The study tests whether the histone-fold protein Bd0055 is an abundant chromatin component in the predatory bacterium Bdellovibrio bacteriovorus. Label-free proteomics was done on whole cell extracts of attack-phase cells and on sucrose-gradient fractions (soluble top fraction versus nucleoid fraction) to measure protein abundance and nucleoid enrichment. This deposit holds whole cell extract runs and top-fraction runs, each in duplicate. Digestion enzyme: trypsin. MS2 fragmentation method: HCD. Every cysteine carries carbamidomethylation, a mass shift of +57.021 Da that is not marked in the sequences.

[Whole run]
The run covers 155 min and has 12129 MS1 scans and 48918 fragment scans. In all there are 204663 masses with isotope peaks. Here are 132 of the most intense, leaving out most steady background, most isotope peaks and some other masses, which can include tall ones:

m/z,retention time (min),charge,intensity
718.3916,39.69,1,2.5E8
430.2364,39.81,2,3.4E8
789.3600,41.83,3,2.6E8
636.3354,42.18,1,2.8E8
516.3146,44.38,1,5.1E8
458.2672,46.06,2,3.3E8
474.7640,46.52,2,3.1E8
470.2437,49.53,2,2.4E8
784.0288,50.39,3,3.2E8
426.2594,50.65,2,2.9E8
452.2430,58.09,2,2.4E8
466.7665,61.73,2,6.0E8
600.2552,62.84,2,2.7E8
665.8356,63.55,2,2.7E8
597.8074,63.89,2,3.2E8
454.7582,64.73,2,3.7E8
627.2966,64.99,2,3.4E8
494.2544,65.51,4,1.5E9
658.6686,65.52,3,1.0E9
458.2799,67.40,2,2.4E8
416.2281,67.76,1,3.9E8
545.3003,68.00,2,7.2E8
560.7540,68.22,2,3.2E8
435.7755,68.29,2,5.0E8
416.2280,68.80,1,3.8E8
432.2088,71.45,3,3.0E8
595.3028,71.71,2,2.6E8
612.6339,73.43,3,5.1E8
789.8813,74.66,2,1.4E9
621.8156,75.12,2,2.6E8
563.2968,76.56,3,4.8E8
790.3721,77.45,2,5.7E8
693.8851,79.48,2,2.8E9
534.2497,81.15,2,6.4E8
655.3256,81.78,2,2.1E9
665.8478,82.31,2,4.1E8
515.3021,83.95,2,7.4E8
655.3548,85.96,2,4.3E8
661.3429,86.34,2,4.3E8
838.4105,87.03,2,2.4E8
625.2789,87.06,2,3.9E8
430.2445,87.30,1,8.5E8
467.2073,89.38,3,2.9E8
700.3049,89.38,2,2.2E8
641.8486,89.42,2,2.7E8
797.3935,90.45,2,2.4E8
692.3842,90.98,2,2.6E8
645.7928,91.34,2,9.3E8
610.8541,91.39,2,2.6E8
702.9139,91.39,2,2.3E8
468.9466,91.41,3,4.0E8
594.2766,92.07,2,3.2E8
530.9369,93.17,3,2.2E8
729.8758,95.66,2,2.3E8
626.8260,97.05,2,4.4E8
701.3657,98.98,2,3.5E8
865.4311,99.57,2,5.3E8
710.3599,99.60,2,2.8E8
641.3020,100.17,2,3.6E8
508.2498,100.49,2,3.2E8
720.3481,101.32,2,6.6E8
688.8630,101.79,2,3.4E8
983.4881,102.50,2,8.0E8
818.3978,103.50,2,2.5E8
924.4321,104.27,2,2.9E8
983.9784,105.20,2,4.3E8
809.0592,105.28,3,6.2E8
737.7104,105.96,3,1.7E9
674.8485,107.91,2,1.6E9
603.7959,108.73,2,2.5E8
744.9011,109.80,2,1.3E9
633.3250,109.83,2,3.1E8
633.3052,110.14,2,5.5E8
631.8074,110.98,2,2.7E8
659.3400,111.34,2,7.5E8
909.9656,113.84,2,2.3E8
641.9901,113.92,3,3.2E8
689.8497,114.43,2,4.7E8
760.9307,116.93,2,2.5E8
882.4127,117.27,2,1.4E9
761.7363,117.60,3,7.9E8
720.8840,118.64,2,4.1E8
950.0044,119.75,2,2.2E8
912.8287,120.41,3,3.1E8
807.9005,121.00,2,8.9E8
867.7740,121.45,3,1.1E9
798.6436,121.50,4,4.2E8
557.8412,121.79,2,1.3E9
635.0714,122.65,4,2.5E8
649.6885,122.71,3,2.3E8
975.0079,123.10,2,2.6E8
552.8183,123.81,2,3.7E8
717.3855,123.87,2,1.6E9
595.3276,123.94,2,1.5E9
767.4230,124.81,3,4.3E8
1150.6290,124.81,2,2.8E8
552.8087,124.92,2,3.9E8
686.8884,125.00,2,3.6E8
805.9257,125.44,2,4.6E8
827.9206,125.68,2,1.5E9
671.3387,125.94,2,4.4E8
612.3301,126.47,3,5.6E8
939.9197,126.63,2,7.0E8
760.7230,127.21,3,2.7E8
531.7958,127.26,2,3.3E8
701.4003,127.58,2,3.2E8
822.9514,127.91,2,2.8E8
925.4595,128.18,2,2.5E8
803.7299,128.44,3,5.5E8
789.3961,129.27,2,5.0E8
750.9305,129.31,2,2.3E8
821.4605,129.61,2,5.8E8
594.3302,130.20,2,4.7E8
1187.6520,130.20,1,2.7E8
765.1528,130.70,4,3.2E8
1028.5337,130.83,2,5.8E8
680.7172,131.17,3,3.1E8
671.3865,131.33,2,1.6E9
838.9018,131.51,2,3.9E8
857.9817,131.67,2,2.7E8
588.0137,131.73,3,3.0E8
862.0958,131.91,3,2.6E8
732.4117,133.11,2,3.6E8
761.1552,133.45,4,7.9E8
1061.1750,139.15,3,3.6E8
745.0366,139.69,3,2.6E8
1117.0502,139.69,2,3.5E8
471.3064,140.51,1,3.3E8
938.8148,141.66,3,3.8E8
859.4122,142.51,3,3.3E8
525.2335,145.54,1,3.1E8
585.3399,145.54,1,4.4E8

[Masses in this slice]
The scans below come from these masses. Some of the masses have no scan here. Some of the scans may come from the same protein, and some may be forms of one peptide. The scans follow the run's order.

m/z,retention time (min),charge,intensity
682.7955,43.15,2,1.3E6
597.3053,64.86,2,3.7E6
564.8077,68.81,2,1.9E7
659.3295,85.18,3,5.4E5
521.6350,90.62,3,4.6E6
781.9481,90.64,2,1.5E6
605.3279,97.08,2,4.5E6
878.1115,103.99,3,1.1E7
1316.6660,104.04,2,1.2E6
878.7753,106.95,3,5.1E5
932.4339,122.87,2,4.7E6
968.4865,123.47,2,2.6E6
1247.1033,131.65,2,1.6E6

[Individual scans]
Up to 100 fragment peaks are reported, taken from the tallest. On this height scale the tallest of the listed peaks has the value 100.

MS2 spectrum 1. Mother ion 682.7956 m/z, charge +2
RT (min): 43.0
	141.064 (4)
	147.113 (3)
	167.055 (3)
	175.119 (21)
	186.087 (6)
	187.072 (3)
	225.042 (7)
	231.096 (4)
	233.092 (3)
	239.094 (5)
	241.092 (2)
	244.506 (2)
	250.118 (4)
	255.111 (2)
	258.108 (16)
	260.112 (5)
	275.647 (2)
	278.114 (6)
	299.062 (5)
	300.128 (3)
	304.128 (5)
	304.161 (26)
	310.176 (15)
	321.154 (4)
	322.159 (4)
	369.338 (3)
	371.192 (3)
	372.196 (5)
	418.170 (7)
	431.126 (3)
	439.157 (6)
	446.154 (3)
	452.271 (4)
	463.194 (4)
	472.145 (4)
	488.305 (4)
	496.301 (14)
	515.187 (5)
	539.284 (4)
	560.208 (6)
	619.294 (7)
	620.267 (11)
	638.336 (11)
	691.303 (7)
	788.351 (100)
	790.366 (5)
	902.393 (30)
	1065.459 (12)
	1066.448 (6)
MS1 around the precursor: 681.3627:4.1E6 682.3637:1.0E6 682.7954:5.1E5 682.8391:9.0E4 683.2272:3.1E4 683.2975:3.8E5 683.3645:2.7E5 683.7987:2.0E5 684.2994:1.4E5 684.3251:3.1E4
Proposed peptides:
#1 GGANYNPASNDER (almost certain, 99%)
Fragment ions: 788.35 is y7 | 902.39 is y8 | 304.16 is y2 | 175.12 is y1 | 1065.46 is y9 | 620.27 is y5 | 691.30 is y6 | 278.11 is int NY | 186.09 is b3 | 560.21 is b6-17 | 463.19 is b5 | 250.12 is int NY-28 | 446.15 is int SNDE | 300.13 is b4

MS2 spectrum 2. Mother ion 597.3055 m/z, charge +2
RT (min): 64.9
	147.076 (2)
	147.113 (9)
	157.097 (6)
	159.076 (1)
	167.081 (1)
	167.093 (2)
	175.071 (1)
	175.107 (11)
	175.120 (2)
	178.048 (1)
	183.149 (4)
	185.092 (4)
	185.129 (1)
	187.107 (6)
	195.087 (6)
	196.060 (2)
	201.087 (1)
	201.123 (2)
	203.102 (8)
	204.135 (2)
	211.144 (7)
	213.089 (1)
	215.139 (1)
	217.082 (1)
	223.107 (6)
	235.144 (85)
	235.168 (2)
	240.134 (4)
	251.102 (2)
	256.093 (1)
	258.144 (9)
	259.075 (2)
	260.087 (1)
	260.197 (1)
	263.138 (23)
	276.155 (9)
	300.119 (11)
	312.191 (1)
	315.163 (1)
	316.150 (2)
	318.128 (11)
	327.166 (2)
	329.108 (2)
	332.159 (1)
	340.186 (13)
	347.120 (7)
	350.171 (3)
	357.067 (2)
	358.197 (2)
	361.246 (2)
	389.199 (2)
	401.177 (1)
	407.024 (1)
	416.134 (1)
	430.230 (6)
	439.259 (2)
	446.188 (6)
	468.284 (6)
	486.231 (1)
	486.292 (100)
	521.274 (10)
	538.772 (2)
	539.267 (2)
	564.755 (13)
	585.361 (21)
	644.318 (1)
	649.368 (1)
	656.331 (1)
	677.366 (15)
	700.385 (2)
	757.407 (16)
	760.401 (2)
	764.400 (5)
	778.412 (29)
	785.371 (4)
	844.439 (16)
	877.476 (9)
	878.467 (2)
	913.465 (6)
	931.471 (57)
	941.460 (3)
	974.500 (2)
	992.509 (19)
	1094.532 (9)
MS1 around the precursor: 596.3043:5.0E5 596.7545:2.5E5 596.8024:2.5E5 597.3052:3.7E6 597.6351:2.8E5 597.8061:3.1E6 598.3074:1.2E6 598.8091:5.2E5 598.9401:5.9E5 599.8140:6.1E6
Proposed peptides:
#1 VYSSGDVPLEK (almost certain, 99%)
Fragment ions: 486.29 is y4 | 235.14 is a2 | 931.47 is y9 | 263.14 is b2 | 585.36 is y5 | 757.41 is y7 | 844.44 is y8 | 340.19 is int PLE | 276.16 is y2 | 1094.53 is y10 | 258.14 is y2-18 | 147.11 is y1 | 347.12 is int SSGD | 211.14 is int PL | 468.28 is y4-18 | 223.11 is int YS-28 | 913.47 is y9-18 | 183.15 is int PL-28 | 350.17 is b3 | 251.10 is int YS | 700.39 is y6 | 147.08 is int SS-28 | 260.09 is int SGD | 332.16 is b3-18 | 175.07 is int SS

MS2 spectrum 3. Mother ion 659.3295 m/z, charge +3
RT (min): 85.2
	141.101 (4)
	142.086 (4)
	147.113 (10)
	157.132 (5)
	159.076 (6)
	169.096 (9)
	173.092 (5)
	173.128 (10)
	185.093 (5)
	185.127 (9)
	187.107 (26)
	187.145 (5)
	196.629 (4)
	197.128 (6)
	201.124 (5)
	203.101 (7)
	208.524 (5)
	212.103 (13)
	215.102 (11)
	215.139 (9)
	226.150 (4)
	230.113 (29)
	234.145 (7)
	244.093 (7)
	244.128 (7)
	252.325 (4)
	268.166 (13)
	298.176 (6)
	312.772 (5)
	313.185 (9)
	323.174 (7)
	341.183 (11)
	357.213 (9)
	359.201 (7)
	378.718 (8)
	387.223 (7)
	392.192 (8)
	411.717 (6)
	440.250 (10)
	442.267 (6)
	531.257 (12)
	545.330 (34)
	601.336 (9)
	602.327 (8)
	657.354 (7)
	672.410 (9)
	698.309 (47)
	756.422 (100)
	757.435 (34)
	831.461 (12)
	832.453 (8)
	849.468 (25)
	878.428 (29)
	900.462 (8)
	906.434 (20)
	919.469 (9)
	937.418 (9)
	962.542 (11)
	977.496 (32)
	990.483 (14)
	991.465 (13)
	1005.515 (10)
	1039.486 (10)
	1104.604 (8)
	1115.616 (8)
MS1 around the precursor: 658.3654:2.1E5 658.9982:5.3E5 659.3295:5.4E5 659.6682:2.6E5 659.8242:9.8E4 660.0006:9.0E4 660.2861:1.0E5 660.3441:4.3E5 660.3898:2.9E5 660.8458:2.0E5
Proposed peptides:
#1 TPAGAAGGDLSGTYPNPTISK with an M+1 precursor (more likely than not, 80%)
Fragment ions: 756.42 is y7 | 698.31 is b9 | 545.33 is y5 | 147.11 is y1 | 378.72 is y7^2 | 234.15 is y2

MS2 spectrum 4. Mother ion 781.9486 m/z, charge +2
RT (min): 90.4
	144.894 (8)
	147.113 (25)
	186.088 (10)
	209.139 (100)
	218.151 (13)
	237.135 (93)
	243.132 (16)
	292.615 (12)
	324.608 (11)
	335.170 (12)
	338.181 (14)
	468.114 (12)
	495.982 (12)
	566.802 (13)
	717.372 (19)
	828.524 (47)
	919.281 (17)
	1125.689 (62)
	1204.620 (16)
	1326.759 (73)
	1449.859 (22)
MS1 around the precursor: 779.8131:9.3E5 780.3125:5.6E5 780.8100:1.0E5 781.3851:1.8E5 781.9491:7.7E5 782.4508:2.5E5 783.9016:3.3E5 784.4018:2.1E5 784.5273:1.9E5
Proposed peptides:
#1 HVSNPLSPVSSVLVK (highly likely, 90%)
Fragment ions: 209.14 is a2 | 237.14 is b2 | 1326.76 is y13 | 1125.69 is y11 | 828.52 is y8 | 147.11 is y1 | 717.37 is b7-18 | 1204.62 is b12

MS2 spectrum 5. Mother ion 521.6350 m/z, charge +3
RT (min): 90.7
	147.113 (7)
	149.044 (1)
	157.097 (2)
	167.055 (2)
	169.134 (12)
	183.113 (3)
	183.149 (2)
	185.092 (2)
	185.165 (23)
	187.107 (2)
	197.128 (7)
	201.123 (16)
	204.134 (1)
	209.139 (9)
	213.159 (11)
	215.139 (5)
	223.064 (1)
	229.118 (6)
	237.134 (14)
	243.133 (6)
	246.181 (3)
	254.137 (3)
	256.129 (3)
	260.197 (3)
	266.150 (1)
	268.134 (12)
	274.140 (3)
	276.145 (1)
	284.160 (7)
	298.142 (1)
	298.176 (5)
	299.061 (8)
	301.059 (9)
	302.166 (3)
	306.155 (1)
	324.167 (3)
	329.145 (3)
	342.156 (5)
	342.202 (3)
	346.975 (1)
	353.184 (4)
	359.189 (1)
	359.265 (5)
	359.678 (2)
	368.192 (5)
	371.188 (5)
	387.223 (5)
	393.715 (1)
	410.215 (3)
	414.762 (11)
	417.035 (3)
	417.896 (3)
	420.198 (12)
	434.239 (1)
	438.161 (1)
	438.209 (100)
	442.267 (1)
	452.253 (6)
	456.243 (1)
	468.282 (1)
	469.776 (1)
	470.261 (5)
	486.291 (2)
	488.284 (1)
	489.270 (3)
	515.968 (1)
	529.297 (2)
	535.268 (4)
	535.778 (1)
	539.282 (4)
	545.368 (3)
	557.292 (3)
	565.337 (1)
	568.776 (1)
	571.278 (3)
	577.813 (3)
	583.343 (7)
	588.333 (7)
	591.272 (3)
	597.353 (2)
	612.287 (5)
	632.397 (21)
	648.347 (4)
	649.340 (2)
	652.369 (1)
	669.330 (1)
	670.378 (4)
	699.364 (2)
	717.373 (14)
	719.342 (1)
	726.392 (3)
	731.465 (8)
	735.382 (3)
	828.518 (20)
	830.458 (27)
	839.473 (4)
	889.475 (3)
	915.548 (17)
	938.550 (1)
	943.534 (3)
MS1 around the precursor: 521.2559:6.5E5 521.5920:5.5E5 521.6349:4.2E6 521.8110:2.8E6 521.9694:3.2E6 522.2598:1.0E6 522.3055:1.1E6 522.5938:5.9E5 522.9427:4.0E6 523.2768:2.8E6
The same neutral mass as scan 4, in a different charge state and at about the same time. Shared peaks include that scan's b2, y1 and y8.
Proposed peptides:
#1 HVSNPLSPVSSVLVK (almost certain, 99%)
Fragment ions: 438.21 is b4 | 185.17 is int VL-28 | 632.40 is y6 | 828.52 is y8 | 915.55 is y9 | 201.12 is int LS | 237.13 is b2 | 717.37 is b7-18 | 420.20 is b4-18 | 268.13 is b5^2 | 169.13 is int PV-28 | 414.76 is y8^2 | 213.16 is int VL | 209.14 is a2 | 731.47 is y7 | 147.11 is y1 | 284.16 is int SPV | 197.13 is int PV | 583.34 is int PVSSVL | 368.19 is b7^2 | 359.27 is y3 | 470.26 is int PVSSV | 387.22 is int SSVL | 298.18 is int PLS | 648.35 is b6 | 274.14 is int VSS | 256.13 is int VSS-18 | 735.38 is b7 | 246.18 is y2 | 545.37 is y5 | 410.22 is a4 | 183.11 is int LS-18 | 324.17 is b3 | 185.09 is int SP | 157.10 is int SP-28 | 187.11 is int VS | 359.68 is b7-17^2 | 266.15 is int SPV-18 | 306.16 is b3-18 | 359.19 is b7-18^2

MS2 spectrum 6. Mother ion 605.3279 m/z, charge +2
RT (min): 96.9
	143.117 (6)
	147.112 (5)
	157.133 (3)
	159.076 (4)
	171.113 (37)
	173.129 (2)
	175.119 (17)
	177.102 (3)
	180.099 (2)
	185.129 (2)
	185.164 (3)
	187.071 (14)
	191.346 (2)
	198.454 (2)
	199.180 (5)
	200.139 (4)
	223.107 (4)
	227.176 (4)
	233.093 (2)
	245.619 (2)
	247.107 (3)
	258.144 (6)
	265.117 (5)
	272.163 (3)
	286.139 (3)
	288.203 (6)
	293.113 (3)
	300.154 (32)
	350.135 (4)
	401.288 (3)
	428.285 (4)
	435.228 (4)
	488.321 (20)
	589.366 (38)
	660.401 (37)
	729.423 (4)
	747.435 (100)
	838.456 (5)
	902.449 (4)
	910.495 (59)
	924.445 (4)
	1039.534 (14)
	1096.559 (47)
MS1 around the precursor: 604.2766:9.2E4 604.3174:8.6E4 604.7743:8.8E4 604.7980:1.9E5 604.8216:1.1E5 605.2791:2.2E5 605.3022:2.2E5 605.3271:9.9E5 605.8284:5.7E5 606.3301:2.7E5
Proposed peptides:
#1 LGEYSATSLLR (almost certain, 99%)
Fragment ions: 747.44 is y7 | 910.50 is y8 | 1096.56 is y10 | 589.37 is y5 | 171.11 is b2 | 660.40 is y6 | 300.15 is b3 | 488.32 is y4 | 175.12 is y1 | 187.07 is int GE | 1039.53 is y9 | 143.12 is a2 | 288.20 is y2 | 265.12 is int EY-28 | 199.18 is int LL-28 | 350.14 is int GEY | 159.08 is int SA | 227.18 is int LL | 729.42 is y7-18 | 401.29 is y3 | 293.11 is int EY | 272.16 is a3

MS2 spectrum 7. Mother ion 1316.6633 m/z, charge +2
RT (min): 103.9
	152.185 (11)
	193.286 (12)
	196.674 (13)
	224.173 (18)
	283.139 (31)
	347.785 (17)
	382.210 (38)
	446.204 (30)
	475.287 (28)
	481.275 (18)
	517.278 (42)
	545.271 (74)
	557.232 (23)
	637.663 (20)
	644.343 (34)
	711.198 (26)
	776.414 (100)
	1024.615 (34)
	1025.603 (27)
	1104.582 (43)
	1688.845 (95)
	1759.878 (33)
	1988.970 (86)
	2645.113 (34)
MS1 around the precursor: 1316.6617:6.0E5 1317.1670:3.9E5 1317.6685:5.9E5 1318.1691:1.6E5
Proposed peptides:
#1 YPANVVTQAGNDAQVTQVSDVTAGVK (highly likely, 90%)
Fragment ions: 776.41 is y8 | 1688.85 is y17 | 1988.97 is y20 | 545.27 is b5 | 1104.58 is y11 | 517.28 is a5 | 382.21 is int PANV | 644.34 is b6 | 1759.88 is y18 | 283.14 is int PAN | 446.20 is b4 | 475.29 is y5 | 481.28 is int PANVV

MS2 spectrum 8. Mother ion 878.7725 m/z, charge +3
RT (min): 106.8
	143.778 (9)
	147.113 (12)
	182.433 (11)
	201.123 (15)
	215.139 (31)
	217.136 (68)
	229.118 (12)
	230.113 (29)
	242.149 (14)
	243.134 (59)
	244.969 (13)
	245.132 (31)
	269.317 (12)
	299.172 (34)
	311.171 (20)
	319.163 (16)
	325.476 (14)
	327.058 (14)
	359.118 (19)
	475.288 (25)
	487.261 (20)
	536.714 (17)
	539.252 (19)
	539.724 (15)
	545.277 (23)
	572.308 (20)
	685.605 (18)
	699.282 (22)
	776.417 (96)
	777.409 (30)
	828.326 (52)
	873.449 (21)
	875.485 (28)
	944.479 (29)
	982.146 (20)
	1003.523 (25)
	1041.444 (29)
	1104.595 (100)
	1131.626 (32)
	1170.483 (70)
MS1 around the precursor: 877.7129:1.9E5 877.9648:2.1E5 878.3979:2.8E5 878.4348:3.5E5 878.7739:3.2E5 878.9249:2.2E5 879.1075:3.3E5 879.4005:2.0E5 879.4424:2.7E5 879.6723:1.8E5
Proposed peptides:
#1 YPANVVTQAGN(+0.98)DAQVTQVSDVTAGVK with an M+1 precursor (more likely than not, 65%)
#2 YPANVVTQAGNDAQ(+0.98)VTQVSDVTAGVK with an M+1 precursor (less likely, 20%)
Fragment ions for the leading candidate: 1104.60 is y11 | 776.42 is y8 | 299.17 is int AQV | 944.48 is b9 | 230.11 is int TAG | 875.49 is y9 | 475.29 is y5 | 545.28 is b5 | 873.45 is b8 | 359.12 is int AGN(+0.98)D | 147.11 is y1

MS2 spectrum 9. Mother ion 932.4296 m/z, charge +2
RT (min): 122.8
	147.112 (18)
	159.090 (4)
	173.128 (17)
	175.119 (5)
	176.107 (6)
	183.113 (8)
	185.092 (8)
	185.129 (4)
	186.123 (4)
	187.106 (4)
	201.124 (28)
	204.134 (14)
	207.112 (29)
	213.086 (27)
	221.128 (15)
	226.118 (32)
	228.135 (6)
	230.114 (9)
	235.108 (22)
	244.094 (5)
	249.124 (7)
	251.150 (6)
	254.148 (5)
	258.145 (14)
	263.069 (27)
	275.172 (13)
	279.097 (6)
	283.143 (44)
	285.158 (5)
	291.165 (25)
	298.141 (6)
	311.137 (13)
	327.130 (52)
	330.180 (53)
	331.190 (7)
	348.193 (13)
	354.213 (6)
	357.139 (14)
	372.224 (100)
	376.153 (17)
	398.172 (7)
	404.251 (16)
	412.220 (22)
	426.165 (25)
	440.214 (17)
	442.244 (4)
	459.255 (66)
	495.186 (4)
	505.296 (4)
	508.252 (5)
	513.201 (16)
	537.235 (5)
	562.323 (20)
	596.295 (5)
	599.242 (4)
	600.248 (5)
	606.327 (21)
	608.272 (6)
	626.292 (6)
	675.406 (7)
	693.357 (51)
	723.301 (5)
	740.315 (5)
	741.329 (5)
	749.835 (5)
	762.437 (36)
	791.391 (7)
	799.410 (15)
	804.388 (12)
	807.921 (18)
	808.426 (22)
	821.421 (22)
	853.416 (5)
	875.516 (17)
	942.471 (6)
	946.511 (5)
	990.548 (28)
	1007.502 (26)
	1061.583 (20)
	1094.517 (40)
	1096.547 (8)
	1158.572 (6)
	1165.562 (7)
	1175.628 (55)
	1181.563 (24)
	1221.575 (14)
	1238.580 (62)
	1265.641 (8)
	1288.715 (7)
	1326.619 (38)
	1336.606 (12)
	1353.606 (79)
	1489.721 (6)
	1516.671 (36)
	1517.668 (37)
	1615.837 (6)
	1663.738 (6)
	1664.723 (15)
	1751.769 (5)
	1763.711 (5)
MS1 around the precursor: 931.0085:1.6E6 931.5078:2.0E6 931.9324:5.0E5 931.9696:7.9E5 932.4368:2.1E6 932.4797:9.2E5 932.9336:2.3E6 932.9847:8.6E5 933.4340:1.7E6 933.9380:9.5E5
Proposed peptides:
#1 ISFYDGSSWQSFSPQK (almost certain, 99%)
Fragment ions: 372.22 is y3 | 1353.61 is y12 | 459.26 is y4 | 1238.58 is y11 | 330.18 is b3-18 | 693.36 is y6 | 283.14 is int FY-28 | 1094.52 is y9 | 1517.67 is y13 isotope | 1516.67 is y13 | 226.12 is int PQ | 207.11 is int SF-28 | 201.12 is b2 | 1007.50 is y8 | 426.17 is int FYD | 1181.56 is y10 | 235.11 is int SF | 821.42 is y7 | 606.33 is y5 | 147.11 is y1 | 173.13 is a2 | 513.20 is int SFYD | 258.15 is y2-17 | 311.14 is int FY | 348.19 is b3 | 275.17 is y2 | 804.39 is y7-17 | 183.11 is b2-18 | 185.09 is int SP | 398.17 is int SFY | 354.21 is y3-18 | 1663.74 is y14 | 279.10 is int YD | 608.27 is b5-18 | 749.84 is y13-18^2 | 159.09 is W immonium

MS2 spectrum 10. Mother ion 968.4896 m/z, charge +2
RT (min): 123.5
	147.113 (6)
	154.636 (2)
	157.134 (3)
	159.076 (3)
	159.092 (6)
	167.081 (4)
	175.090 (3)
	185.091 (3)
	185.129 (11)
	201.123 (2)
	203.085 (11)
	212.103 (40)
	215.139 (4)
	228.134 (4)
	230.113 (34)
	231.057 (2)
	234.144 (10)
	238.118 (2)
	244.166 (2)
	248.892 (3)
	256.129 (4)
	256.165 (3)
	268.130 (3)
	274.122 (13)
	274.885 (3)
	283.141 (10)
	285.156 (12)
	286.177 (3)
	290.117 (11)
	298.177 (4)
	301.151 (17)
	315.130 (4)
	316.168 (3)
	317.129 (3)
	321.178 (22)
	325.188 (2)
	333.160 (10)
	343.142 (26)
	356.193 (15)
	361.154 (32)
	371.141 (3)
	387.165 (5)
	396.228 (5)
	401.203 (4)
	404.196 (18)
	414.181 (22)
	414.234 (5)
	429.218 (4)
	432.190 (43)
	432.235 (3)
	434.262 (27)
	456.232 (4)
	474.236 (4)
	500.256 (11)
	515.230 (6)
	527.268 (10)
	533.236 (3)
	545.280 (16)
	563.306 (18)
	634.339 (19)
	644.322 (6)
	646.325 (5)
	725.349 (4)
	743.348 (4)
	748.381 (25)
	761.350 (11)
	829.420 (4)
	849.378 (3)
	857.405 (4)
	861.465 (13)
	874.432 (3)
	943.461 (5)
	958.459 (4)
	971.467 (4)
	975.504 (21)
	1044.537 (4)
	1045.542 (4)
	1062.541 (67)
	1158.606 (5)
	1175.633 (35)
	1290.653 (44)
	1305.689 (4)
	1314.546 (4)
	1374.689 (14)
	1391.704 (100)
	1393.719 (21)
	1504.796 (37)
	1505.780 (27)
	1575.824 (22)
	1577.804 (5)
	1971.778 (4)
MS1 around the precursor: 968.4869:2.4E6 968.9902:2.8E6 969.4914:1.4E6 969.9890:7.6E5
Proposed peptides:
#1 ASAMAITDISNLNAELSSK (almost certain, 99%)
Fragment ions: 1391.70 is y13 | 1062.54 is y10 | 1290.65 is y12 | 432.19 is b5 | 212.10 is b3-18 | 1504.80 is y14 | 1175.63 is y11 | 230.11 is b3 | 361.15 is b4 | 434.26 is y4 | 343.14 is b4-18 | 748.38 is y7 | 321.18 is y3 | 414.18 is b5-18 | 1575.82 is y15 | 975.50 is y9 | 634.34 is y6 | 404.20 is a5 | 563.31 is y5 | 545.28 is b6 | 1374.69 is y13-17 | 861.47 is y8 | 274.12 is int AMA | 203.09 is int AM | 761.35 is b8 | 185.13 is int AI | 290.12 is int SAM | 333.16 is a4 | 234.14 is y2 | 527.27 is b6-18 | 147.11 is y1 | 646.33 is b7 | 943.46 is b10-18 | 1158.61 is y11-17 | 228.13 is int NL | 1045.54 is y10-18 isotope | 743.35 is b8-18 | 1044.54 is y10-18 | 315.13 is int NAE | 401.20 is int AITD | 215.14 is int IT | 157.13 is int AI-28 | 316.17 is int MAI | 874.43 is b9 | 286.18 is int AIT | 159.08 is b2 | 175.09 is int AM-28 | 201.12 is int IS

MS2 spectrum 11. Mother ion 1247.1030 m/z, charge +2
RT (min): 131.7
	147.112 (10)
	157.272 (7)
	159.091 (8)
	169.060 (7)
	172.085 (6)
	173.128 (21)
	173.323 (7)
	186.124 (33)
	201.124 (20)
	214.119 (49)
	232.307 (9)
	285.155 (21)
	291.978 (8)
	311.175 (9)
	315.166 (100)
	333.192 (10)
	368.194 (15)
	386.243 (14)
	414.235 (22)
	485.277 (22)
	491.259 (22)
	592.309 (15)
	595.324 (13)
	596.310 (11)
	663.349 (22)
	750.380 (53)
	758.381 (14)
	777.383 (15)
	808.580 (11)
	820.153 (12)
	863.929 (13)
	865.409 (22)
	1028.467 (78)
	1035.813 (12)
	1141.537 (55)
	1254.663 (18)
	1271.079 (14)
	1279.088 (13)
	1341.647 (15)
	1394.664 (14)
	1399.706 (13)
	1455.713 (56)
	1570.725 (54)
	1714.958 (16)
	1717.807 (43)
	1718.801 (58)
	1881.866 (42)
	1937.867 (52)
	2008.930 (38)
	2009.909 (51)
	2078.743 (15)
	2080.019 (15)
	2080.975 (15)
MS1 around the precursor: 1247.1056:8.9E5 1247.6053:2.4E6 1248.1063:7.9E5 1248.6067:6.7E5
Proposed peptides:
#1 TVNVAAGYFDGGSLIYDSATSAWK (almost certain, 99%)
Fragment ions: 315.17 is b3 | 1028.47 is y9 | 1718.80 is y16 isotope | 1455.71 is y14 | 1141.54 is y10 | 1570.73 is y15 | 750.38 is y7 | 1937.87 is y18 | 214.12 is int VN | 1717.81 is y16 | 2008.93 is y19 | 186.12 is int VN-28 | 663.35 is y6 | 491.26 is y4 | 414.24 is b4 | 485.28 is b5 | 865.41 is y8 | 173.13 is a2 | 285.16 is int NVA | 201.12 is b2 | 592.31 is y5 | 1341.65 is y12 | 386.24 is a4 | 758.38 is b8-18 | 595.32 is b7-18 | 596.31 is b7-17 | 333.19 is y2 | 147.11 is y1 | 159.09 is W immonium

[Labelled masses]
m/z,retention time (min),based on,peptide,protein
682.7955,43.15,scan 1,GGANYNPASNDER,Cell wall surface anchor family protein (Q6MJN2)
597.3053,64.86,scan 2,VYSSGDVPLEK,Cell wall surface anchor family protein (Q6MJN2)
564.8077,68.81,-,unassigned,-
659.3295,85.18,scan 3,TPAGAAGGDLSGTYPNPTISK with an M+1 precursor (uncertain),"Cell wall surface anchor family protein (Q6MJN2), if the peptide is right"
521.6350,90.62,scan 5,HVSNPLSPVSSVLVK,EF-hand domain-containing protein (Q6MJP7)
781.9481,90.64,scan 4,HVSNPLSPVSSVLVK,EF-hand domain-containing protein (Q6MJP7)
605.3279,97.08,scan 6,LGEYSATSLLR,Cell wall surface anchor family protein (Q6MJN2)
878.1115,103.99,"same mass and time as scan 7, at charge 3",YPANVVTQAGNDAQVTQVSDVTAGVK,EF-hand domain-containing protein (Q6MJP7)
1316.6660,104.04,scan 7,YPANVVTQAGNDAQVTQVSDVTAGVK,EF-hand domain-containing protein (Q6MJP7)
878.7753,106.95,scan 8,YPANVVTQAGN(+0.98)DAQVTQVSDVTAGVK with an M+1 precursor (uncertain),EF-hand domain-containing protein (Q6MJP7)
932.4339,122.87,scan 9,ISFYDGSSWQSFSPQK,Cell wall surface anchor family protein (Q6MJN2)
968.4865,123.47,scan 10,ASAMAITDISNLNAELSSK,Cell wall surface anchor family protein (Q6MJN2)
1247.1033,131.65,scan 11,TVNVAAGYFDGGSLIYDSATSAWK,Cell wall surface anchor family protein (Q6MJN2)

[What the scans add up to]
- Scans 1, 2, 6, 9, 10 and 11: 6 peptides of Cell wall surface anchor family protein (Bd2740, Q6MJN2). These scans cover residues 87-97, 109-121, 125-140, 159-169, 260-278 and 492-515 of its 627 residues. Scan 3 may belong here too.
- Scans 4, 5, 7 and 8: 2 peptides of EF-hand domain-containing protein (Bd2723, Q6MJP7). These scans cover residues 71-85 and 101-126 of its 384 residues.